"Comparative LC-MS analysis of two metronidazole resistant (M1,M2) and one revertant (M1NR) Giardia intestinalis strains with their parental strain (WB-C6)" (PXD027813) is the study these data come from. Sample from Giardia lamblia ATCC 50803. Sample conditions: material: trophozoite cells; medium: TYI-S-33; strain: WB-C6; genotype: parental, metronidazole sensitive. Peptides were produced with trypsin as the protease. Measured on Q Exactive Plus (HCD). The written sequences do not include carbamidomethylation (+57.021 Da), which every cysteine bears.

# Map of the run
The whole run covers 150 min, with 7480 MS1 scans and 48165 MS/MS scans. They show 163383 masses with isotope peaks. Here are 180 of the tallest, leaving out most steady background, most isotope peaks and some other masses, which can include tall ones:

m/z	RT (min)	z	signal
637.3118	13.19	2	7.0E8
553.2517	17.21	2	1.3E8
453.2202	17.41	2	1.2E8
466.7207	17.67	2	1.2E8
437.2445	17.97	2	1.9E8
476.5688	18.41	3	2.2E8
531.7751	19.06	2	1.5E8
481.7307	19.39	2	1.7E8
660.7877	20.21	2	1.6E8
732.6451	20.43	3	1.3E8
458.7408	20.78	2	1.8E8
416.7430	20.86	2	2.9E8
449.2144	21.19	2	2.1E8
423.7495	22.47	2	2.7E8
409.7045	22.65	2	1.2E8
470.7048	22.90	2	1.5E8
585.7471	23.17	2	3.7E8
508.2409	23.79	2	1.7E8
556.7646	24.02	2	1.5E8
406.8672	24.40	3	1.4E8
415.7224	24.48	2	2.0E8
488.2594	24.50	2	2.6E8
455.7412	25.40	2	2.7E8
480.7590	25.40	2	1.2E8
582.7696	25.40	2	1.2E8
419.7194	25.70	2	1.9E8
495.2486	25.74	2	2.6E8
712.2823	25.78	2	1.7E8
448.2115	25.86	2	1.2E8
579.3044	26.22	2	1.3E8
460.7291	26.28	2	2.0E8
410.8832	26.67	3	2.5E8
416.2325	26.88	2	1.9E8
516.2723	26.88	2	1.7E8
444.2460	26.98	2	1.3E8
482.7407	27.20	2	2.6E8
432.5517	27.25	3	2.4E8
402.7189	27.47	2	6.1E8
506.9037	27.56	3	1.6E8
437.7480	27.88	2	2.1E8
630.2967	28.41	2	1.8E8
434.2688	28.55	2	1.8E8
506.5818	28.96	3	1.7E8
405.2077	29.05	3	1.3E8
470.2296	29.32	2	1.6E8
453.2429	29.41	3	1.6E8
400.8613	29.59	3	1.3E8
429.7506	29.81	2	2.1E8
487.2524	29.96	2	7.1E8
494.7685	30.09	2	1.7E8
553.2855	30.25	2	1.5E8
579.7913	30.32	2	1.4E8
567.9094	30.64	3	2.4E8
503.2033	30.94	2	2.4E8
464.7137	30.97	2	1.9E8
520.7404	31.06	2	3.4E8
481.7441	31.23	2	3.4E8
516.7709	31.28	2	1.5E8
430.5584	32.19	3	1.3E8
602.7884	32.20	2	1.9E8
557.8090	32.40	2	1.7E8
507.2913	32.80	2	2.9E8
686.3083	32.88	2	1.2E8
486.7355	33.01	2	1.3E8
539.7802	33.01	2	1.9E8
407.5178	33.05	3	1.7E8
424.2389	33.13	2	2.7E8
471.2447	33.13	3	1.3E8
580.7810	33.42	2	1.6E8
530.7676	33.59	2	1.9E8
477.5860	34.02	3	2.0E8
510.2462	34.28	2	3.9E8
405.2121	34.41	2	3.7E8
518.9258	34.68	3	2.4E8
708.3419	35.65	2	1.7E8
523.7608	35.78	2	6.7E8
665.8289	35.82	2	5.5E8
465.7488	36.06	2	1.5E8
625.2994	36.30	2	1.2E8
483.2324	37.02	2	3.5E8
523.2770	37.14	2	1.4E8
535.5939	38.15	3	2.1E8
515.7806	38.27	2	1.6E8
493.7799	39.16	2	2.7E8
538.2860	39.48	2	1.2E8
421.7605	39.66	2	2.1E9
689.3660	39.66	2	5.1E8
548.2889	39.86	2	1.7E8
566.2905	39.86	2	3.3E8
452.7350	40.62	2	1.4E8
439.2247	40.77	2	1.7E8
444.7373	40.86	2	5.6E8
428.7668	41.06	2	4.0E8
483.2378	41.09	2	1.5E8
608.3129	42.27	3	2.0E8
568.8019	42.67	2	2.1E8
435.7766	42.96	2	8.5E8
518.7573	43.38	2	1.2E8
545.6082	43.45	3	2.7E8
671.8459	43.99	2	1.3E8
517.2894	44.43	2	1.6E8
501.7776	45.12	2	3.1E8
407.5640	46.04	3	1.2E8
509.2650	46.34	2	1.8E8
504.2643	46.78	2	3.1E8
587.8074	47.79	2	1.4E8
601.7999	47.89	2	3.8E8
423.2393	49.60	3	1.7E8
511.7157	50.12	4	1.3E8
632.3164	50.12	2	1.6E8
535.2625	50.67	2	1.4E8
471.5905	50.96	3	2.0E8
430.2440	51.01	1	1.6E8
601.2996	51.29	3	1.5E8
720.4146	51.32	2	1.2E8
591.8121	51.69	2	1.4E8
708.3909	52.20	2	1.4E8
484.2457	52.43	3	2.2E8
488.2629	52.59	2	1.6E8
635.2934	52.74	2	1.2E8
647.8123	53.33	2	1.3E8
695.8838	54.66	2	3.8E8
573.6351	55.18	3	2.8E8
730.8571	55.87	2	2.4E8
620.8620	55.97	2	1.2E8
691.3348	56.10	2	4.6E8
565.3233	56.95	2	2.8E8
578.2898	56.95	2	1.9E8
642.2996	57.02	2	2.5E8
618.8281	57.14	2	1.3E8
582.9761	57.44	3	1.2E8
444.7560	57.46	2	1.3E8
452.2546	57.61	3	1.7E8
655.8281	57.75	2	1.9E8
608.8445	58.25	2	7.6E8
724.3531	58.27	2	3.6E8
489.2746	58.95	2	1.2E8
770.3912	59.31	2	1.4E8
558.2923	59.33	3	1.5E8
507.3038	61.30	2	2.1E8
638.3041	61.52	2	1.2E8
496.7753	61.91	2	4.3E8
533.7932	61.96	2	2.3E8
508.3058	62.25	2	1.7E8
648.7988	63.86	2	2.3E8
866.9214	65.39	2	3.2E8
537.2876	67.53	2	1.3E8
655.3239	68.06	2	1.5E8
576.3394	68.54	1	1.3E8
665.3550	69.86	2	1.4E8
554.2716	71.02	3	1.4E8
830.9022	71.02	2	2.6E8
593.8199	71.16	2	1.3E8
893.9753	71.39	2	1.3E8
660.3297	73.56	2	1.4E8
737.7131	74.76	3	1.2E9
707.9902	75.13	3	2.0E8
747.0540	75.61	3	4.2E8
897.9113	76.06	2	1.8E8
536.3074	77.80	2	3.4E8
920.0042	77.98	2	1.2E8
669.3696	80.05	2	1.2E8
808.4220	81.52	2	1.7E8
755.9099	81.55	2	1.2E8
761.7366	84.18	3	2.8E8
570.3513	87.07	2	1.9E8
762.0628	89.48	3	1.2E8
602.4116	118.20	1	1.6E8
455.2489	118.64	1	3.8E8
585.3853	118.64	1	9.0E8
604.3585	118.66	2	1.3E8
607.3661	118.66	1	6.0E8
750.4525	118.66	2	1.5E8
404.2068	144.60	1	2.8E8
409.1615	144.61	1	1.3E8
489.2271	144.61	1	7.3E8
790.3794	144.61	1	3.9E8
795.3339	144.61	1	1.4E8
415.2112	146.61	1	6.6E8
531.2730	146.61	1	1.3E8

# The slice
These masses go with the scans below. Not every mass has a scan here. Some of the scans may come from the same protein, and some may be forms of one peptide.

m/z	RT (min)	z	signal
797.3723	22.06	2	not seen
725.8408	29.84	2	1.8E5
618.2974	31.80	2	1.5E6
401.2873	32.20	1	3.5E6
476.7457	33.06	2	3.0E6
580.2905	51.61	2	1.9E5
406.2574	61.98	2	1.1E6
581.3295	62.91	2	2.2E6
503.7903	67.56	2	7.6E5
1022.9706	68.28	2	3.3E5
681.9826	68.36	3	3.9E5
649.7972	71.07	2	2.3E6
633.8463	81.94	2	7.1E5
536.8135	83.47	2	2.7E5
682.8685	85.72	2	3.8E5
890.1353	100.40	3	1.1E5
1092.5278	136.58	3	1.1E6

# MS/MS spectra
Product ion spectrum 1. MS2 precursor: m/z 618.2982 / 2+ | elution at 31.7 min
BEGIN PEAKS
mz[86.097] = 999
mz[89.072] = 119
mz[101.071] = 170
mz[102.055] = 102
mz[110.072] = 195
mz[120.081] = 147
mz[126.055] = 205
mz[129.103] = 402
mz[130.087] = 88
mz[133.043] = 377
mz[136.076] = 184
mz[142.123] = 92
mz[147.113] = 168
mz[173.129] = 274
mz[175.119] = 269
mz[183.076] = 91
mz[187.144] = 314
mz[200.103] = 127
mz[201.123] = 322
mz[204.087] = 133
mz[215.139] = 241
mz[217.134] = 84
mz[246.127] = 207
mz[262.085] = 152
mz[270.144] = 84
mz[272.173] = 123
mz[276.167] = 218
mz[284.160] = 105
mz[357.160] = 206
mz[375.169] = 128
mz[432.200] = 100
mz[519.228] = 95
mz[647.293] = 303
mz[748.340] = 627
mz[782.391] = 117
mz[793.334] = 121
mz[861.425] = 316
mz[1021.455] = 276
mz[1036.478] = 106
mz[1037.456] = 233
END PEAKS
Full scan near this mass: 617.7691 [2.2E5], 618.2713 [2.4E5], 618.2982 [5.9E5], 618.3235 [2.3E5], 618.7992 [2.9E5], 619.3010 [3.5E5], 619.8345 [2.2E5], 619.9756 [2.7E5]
Annotated peaks: 86.097 is imm. L/I | 101.071 is imm. Q | 133.043 is imm. C(cam) | 175.119 is y1 | 187.144 is a2 | 215.139 is b2 | 262.085 is int TC | 272.173 is y2 | 357.160 is b3-18 | 375.169 is b3 | 432.200 is y3 | 647.293 is y5 | 748.340 is y6 | 861.425 is y7 | 1021.455 is y8
Candidate: ITCLTSQCPR [confident, 99%]

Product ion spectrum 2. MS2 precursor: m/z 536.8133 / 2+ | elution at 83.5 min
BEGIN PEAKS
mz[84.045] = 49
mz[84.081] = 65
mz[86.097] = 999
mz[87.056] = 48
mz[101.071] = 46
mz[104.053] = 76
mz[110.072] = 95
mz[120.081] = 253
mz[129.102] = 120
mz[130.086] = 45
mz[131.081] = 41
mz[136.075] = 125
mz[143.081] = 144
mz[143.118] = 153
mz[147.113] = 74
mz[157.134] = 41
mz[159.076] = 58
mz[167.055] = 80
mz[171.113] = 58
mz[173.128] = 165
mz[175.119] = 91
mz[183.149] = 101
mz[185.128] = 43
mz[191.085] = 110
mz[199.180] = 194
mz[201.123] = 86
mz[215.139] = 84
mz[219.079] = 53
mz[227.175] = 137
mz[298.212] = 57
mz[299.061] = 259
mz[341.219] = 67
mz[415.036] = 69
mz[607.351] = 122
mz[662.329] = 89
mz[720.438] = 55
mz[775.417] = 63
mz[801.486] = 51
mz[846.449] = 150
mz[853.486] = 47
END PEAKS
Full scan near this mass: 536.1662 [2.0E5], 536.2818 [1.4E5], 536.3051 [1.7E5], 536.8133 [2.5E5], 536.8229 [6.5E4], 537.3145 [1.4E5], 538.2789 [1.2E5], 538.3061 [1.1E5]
Annotated peaks: 86.097 is imm. L/I | 104.053 is imm. M | 175.119 is y1 | 199.180 is a2 | 227.175 is b2 | 298.212 is b3 | 662.329 is y6 | 775.417 is y7 | 846.449 is y8
Candidate: ILALGDLMAR [fairly confident, 90%]

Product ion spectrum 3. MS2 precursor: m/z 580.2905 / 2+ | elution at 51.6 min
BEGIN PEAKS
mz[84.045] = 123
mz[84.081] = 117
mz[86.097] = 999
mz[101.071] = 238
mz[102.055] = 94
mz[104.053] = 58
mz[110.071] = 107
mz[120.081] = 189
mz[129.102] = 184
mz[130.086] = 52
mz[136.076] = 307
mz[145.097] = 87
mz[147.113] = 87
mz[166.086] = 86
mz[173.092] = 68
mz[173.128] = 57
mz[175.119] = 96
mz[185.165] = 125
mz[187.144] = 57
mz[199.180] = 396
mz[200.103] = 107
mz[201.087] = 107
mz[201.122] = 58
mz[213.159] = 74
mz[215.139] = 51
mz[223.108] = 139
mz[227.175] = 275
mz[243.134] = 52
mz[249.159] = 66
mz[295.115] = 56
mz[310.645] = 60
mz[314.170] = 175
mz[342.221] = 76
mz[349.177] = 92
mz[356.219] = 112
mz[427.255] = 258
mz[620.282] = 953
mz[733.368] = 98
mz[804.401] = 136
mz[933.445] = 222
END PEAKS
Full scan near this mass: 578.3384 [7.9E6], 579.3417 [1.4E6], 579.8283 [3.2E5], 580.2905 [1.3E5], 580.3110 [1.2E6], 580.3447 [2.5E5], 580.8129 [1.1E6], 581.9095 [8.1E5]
Annotated peaks: 84.081 is imm. K-17 | 120.081 is imm. F | 129.102 is y1-18 | 130.086 is y1-17 | 136.076 is imm. Y | 147.113 is y1 | 314.170 is y3-17
Candidate: TYFSRSSSPK [tentative, 45%]

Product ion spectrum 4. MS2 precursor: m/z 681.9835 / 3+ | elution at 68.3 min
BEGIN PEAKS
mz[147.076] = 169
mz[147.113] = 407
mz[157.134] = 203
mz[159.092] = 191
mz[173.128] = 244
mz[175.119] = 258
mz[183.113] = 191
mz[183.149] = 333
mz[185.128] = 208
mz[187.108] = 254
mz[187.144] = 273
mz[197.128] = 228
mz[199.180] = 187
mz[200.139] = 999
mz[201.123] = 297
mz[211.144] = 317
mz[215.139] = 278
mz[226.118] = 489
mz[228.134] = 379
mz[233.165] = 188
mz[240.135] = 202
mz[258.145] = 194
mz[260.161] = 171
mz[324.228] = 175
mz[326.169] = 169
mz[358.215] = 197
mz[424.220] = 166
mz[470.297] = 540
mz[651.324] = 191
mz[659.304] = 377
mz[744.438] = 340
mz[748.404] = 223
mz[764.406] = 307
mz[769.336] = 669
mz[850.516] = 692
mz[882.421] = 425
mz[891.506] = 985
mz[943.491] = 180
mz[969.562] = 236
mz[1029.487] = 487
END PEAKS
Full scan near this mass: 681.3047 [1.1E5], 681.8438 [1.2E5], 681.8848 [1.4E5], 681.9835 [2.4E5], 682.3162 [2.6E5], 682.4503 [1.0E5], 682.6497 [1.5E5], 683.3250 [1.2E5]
Annotated peaks: 147.076 is y2-17(2+) | 147.113 is y1 | 173.128 is a2 | 183.113 is b2-18 | 201.123 is b2 | 424.220 is y3 | 659.304 is b7 | 769.336 is y6 | 882.421 is y7 | 1029.487 is y8
Candidate: ISADSGQPCVFLSEENYK [tentative, 60%]; VSAESGQPCVFLSEENYK [doubtful, 30%]
More than one peptide fits the precursor and some of the fragments.

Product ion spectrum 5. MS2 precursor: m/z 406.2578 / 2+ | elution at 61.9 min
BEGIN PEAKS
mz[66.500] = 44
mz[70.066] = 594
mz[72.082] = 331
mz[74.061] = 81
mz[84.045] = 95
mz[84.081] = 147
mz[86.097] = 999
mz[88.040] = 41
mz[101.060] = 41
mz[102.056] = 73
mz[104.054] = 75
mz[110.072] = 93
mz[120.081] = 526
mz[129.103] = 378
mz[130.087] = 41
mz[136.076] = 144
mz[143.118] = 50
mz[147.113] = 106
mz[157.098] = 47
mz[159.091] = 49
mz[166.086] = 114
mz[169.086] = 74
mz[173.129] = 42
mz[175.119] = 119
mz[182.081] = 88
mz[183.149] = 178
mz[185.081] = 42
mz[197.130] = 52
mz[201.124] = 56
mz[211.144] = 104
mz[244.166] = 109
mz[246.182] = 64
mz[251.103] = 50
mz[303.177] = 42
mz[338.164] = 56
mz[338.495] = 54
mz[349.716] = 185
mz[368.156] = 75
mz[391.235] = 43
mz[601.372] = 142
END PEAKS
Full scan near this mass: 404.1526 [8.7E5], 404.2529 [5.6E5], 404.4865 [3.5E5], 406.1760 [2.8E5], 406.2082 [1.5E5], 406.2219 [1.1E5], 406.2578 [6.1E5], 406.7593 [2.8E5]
Annotated peaks: 70.066 is imm. P | 84.081 is imm. K-17 | 86.097 is imm. L/I | 120.081 is imm. F | 129.103 is y1-18 | 130.087 is y1-17 | 147.113 is y1 | 183.149 is a2 | 211.144 is b2 | 244.166 is y2 | 349.716 is y6(2+) | 391.235 is y3 | 601.372 is y5
Candidate: LPPLFPK [fairly confident, 95%]

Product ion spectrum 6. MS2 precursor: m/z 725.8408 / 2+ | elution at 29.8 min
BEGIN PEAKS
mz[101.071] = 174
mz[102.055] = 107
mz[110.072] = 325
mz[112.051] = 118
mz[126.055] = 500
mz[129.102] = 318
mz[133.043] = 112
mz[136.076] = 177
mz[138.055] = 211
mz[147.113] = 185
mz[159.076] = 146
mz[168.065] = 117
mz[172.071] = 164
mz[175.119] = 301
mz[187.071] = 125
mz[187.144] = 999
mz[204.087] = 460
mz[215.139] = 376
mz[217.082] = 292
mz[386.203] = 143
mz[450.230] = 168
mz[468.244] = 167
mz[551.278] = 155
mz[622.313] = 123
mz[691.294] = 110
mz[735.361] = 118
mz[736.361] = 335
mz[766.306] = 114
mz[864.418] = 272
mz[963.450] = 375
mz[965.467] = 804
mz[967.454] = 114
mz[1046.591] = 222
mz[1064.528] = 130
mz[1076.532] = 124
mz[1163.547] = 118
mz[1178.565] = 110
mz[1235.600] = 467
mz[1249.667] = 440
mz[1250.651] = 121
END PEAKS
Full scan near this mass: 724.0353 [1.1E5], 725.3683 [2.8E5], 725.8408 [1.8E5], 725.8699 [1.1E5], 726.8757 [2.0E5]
Annotated peaks: 175.119 is y1 | 217.082 is b2 | 735.361 is y7 | 963.450 is y9 | 1076.532 is y10
Candidate: TDASLNNSDTASVR [fairly confident, 90%]

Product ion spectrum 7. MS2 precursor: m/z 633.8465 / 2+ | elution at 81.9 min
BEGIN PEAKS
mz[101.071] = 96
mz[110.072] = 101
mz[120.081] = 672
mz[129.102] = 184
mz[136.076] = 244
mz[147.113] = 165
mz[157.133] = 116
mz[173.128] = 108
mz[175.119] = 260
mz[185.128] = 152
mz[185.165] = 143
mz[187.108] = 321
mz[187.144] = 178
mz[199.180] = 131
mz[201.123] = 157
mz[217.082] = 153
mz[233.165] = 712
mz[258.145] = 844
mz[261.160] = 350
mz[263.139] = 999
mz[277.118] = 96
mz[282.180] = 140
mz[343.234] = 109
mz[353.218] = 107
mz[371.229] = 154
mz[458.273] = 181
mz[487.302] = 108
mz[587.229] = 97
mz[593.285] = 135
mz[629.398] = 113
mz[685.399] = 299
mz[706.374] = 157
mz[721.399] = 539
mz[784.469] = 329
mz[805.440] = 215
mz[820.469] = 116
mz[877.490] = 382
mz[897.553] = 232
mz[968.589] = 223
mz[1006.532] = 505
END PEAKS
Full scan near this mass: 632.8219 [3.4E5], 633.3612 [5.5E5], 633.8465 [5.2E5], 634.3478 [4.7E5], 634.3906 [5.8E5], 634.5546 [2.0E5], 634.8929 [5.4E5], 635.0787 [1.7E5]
Annotated peaks: 101.071 is imm. Q | 120.081 is imm. F | 175.119 is y1 | 233.165 is a2 | 261.160 is b2 | 487.302 is y4 | 721.399 is y6 | 820.469 is y7 | 877.490 is y8 | 1006.532 is y9
Candidate: LFEGVSFAQIR [confident, 99%]
Further peaks fit a co-eluting peptide: VSIALVNLPSVR (2+), giving 187.108 is b2 | 371.229 is b4 | 458.273 is y4 | 685.399 is y6 | 784.469 is y7 | 897.553 is y8 | 968.589 is y9

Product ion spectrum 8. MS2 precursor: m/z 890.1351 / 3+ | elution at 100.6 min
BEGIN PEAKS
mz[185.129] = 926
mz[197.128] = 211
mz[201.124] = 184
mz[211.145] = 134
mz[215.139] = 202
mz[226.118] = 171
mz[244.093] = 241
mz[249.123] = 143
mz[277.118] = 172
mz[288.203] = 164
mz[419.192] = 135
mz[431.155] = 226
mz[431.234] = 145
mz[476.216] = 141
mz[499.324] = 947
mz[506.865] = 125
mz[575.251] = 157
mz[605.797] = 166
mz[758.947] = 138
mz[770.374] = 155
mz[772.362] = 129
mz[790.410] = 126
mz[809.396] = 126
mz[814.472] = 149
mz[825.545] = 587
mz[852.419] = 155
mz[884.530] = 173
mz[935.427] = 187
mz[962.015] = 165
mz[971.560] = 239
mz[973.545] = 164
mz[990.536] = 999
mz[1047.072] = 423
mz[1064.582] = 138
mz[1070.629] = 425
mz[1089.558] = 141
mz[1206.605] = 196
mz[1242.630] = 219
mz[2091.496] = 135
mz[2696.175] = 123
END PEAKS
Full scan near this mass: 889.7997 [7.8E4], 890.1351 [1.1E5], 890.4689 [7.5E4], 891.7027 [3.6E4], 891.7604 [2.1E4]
Annotated peaks: 185.129 is b2 | 197.128 is int PV | 226.118 is int QP | 244.093 is int DQ | 499.324 is y5 | 575.251 is b6 | 758.947 is y14(2+) | 814.472 is y15-17(2+) | 962.015 is y17(2+) | 971.560 is y9 | 990.536 is y18(2+) | 1047.072 is y19(2+) | 1070.629 is y10 | 1206.605 is y22(2+)
Candidate: IAAGDM[+15.9949]LGYDQPVHIVMLEVPAALK selected as M+1 [fairly confident, 90%]

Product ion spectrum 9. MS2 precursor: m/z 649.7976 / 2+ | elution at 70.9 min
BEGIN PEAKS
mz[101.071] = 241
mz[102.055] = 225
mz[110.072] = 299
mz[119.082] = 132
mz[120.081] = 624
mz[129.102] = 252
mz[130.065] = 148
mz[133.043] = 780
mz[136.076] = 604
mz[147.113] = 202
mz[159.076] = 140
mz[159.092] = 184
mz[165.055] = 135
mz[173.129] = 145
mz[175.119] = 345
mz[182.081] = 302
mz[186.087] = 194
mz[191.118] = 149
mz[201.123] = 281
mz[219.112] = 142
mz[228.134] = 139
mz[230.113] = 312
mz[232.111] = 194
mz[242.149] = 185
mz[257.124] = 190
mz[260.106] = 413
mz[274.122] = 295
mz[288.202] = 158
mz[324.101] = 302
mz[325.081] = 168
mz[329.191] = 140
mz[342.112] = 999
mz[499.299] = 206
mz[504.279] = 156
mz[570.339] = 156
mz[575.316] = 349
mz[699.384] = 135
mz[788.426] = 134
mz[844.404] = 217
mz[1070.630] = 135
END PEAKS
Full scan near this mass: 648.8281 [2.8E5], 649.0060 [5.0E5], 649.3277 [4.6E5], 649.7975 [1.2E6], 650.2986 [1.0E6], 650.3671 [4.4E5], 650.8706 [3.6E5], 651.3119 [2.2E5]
Annotated peaks: 101.071 is imm. Q | 133.043 is imm. C(cam) | 136.076 is imm. Y | 182.081 is y1 | 232.111 is a2 | 257.124 is int AGQ | 260.106 is b2 | 324.101 is y2-18 | 342.112 is y2 | 844.404 is b9
Candidate: VCISGAAGQICY [fairly confident, 85%]

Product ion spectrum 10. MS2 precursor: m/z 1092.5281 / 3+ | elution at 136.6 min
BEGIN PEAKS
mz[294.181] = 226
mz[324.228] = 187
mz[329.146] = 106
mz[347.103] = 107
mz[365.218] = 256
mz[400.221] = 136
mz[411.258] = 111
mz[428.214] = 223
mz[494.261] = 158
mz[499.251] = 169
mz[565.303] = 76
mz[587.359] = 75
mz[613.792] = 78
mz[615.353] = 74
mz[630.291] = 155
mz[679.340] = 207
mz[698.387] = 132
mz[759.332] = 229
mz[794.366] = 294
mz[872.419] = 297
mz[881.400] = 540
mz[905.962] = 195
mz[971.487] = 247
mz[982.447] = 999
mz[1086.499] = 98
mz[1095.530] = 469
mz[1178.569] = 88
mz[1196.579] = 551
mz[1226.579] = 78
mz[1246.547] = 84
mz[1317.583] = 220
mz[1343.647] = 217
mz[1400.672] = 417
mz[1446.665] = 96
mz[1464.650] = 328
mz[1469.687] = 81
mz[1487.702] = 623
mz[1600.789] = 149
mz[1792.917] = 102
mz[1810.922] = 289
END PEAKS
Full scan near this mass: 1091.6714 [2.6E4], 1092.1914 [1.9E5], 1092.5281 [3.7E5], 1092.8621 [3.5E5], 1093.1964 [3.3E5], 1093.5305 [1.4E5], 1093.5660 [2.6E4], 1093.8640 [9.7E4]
Annotated peaks: 294.181 is y2 | 324.228 is int PLL | 329.146 is b4 | 347.103 is int DCA | 365.218 is y3 | 400.221 is a5 | 411.258 is int PLLS | 428.214 is b5 | 494.261 is y4 | 499.251 is b6 | 565.303 is y5 | 615.353 is int PLLSGF | 630.291 is b7 | 679.340 is y6 | 759.332 is b8 | 794.366 is y7 | 872.419 is b9 | 881.400 is y8 | 905.962 is y17(2+) | 971.487 is b10 | 982.447 is y9 | 1095.530 is y10 | 1178.569 is y11-18 | 1196.579 is y11 | 1246.547 is b12 | 1317.583 is b13 | 1343.647 is y12 | 1400.672 is y13 | 1464.650 is b14 | 1469.687 is y14-18 | 1487.702 is y14 | 1600.789 is y15 | 1792.917 is y17-18 | 1810.922 is y17
Candidate: AAEGVAMELVDCAFPLLSGFTLTSDNAEAFK selected as M+1 [confident, 99%]

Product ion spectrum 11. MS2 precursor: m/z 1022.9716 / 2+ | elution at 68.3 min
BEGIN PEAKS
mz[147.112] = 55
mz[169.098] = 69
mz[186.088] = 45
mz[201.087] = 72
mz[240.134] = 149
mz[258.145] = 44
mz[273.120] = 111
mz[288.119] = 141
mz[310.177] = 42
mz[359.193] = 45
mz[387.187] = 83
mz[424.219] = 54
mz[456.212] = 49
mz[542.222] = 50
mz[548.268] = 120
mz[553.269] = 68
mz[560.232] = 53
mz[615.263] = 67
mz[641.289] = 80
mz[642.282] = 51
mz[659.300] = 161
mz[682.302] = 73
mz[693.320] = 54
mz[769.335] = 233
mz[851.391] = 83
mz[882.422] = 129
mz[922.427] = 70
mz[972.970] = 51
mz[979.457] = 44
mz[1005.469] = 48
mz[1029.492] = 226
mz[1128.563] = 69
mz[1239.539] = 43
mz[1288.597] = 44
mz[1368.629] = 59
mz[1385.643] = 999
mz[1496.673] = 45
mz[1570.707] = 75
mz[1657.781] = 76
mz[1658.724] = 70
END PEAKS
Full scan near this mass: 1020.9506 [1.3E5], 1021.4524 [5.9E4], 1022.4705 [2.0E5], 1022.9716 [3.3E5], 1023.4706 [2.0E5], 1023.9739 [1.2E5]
Annotated peaks: 147.112 is y1 | 169.098 is b2-18 | 186.088 is int GQ | 201.087 is int AE | 240.134 is b3-18 | 258.145 is b3 | 273.120 is int SGQ | 288.119 is int SAE | 310.177 is y2 | 359.193 is a4 | 387.187 is b4 | 424.219 is y3 | 456.212 is b5-18 | 553.269 is y4 | 641.289 is b7-18 | 642.282 is b7-17 | 659.300 is b7 | 682.302 is y5 | 693.320 is y11(2+) | 769.335 is y6 | 882.422 is y7 | 1029.492 is y8 | 1128.563 is y9 | 1288.597 is y10 | 1368.629 is y11-17 | 1385.643 is y11 | 1496.673 is y12-17 | 1570.707 is y13
Candidate: VSAESGQPCVFLSEENYK selected as M+1 [confident, 99%]

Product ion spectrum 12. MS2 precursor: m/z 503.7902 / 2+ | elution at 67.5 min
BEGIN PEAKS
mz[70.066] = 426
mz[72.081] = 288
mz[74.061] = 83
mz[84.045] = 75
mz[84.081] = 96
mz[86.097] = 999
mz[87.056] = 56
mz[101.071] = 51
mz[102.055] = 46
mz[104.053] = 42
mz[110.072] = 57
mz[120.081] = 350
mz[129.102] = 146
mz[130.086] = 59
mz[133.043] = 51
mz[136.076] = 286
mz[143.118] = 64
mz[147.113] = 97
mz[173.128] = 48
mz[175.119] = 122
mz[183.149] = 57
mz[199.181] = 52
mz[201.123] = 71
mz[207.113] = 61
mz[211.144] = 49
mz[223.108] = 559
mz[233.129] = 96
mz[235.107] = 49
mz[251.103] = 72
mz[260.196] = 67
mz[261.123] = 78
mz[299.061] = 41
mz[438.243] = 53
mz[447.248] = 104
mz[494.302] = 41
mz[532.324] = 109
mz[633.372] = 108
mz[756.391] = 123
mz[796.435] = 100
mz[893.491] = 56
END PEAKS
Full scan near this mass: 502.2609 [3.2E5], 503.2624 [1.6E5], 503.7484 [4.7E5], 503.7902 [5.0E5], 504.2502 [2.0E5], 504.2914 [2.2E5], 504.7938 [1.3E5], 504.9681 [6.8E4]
Annotated peaks: 70.066 is imm. P | 74.061 is imm. T | 86.097 is imm. L/I | 120.081 is imm. F | 136.076 is imm. Y | 175.119 is y1 | 183.149 is a2 | 211.144 is b2 | 233.129 is int PY-28 | 261.123 is int PY | 438.243 is y7-18(2+) | 447.248 is y7(2+) | 532.324 is y4 | 633.372 is y5 | 796.435 is y6 | 893.491 is y7
Candidate: IPYTPFIR [confident, 99%]

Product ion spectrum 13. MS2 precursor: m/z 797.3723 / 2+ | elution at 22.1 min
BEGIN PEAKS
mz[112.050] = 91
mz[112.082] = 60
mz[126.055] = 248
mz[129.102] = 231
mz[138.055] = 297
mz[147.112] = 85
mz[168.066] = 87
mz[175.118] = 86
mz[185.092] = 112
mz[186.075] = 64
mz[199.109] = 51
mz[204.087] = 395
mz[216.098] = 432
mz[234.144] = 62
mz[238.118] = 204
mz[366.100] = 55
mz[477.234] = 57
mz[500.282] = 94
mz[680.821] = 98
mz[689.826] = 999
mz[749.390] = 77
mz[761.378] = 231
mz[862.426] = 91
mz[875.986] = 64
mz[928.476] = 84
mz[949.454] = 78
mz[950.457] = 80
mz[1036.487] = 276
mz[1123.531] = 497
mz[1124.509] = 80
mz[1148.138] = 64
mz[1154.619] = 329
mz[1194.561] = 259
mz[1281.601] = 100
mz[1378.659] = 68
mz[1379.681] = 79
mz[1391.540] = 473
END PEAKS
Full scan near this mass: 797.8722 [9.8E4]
Annotated peaks: 129.102 is y1-18 | 147.112 is y1 | 185.092 is int PS | 216.098 is b2 | 234.144 is y2 | 477.234 is y4 | 680.821 is y14-18(2+) | 689.826 is y14(2+) | 761.378 is y7 | 862.426 is y8 | 949.454 is y9 | 950.457 is y9+i | 1036.487 is y10 | 1123.531 is y11 | 1194.561 is y12 | 1281.601 is y13 | 1378.659 is y14
Candidate: TNPSASSSTGNLDQSK [confident, 99%]

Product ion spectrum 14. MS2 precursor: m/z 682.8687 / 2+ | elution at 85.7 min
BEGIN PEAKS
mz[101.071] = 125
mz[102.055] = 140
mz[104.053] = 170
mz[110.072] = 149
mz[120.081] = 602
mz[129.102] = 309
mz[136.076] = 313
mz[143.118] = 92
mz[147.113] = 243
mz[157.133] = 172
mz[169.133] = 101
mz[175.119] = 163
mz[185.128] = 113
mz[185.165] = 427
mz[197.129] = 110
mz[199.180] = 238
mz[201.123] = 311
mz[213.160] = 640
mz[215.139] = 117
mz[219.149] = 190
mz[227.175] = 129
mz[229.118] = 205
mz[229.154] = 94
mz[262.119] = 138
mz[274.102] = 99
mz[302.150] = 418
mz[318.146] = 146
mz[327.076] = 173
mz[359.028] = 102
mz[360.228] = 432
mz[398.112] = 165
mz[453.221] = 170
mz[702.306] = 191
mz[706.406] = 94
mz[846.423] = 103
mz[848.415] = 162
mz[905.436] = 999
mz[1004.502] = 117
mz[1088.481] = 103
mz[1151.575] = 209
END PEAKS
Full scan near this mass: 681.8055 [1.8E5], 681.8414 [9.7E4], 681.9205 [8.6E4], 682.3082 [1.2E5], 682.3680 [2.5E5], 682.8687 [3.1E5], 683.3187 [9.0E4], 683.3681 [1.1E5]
Annotated peaks: 102.055 is imm. E | 120.081 is imm. F | 169.133 is int VP-28 | 175.119 is y1 | 185.165 is a2 | 197.129 is int VP | 201.123 is int VE-28 | 213.160 is b2 | 229.118 is int VE | 360.228 is b3 | 453.221 is y7(2+) | 905.436 is y7 | 1004.502 is y8 | 1151.575 is y9
Candidate: LVFVPVEEEFR selected as M+1 [doubtful, 35%]; GVLTFVDLAGSER selected as M+1 [doubtful, 25%]
More than one peptide fits the precursor and some of the fragments.

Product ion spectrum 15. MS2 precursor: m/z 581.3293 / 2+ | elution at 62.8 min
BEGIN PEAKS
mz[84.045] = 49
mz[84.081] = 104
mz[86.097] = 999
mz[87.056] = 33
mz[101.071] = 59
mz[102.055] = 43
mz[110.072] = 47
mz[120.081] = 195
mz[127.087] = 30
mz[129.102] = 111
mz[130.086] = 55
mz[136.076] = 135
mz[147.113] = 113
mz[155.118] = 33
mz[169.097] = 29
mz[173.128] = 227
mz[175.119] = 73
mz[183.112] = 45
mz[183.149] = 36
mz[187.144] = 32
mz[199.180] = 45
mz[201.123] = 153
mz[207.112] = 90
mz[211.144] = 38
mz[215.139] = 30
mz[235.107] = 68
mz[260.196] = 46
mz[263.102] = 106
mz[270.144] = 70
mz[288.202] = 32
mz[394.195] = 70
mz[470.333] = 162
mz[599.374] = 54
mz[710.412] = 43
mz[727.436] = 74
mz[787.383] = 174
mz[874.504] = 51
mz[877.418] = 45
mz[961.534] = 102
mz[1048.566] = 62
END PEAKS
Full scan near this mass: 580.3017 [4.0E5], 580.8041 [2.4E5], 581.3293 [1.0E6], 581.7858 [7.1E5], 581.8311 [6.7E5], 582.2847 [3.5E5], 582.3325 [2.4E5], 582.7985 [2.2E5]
Annotated peaks: 84.045 is imm. E-18 | 84.081 is imm. K-17 | 86.097 is imm. L/I | 101.071 is imm. Q | 102.055 is imm. E | 120.081 is imm. F | 129.102 is y1-18 | 130.086 is y1-17 | 147.113 is y1 | 173.128 is a2 | 183.112 is b2-18 | 183.149 is int PL-28 | 201.123 is b2 | 207.112 is int SF-28 | 211.144 is int PL | 235.107 is int SF | 260.196 is y2 | 270.144 is b3-18 | 470.333 is y4 | 599.374 is y5 | 710.412 is y6-17 | 727.436 is y6 | 874.504 is y7 | 961.534 is y8 | 1048.566 is y9
Candidate: LSSFQEPLLK [confident, 99%]

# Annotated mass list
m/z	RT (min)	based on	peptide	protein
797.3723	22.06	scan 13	TNPSASSSTGNLDQSK	Uncharacterized protein (A0A644F5S5)
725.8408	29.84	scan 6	TDASLNNSDTASVR	Uncharacterized protein (A0A644F5S5)
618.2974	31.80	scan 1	ITCLTSQCPR	Kinesin-like protein (A8BL50)
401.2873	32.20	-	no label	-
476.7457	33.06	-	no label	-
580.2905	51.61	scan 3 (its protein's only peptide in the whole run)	TYFSRSSSPK (only a guess)	Uncharacterized protein (V6TQL3), if the peptide is right (rests on one peptide)
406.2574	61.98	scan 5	LPPLFPK	methionine--tRNA ligase (A8BY75)
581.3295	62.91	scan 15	LSSFQEPLLK	methionine--tRNA ligase (A8BY75)
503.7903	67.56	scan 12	IPYTPFIR	Kinesin-like protein (A8BL50)
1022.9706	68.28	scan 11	VSAESGQPCVFLSEENYK selected as M+1	methionine--tRNA ligase (A8BY75)
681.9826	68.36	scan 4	ISADSGQPCVFLSEENYK (uncertain)	-
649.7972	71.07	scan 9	VCISGAAGQICY	malate dehydrogenase (E2RU65)
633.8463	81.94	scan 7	LFEGVSFAQIR	methionine--tRNA ligase (A8BY75)
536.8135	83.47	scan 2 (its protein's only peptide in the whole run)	ILALGDLMAR	Leucine-rich repeat protein (A8BRK2) (rests on one peptide)
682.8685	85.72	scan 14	LVFVPVEEEFR selected as M+1 (only a guess)	-
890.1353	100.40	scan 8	IAAGDM[+15.9949]LGYDQPVHIVMLEVPAALK selected as M+1	malate dehydrogenase (E2RU65)
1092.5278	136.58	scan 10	AAEGVAMELVDCAFPLLSGFTLTSDNAEAFK selected as M+1	malate dehydrogenase (E2RU65)

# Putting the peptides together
- Scans 1 and 12: 2 peptides of Kinesin-like protein (GL50803_0017264, A8BL50). These scans cover residues 75-82 and 434-443 of its 796 residues.
- Scans 5, 7, 11 and 15: 4 peptides of methionine--tRNA ligase (GL50803_0022204, A8BY75). These scans cover residues 154-171, 174-183, 390-400 and 555-561 of its 582 residues.
- Scans 6 and 13: 2 peptides of Uncharacterized protein (GL50803_0017008, A0A644F5S5). These scans cover residues 842-855 and 1428-1443 of its 1928 residues.
- Scans 8, 9 and 10: 3 peptides of malate dehydrogenase (GL50803_003331, E2RU65). These scans cover residues 8-19 and 25-80 of its 331 residues.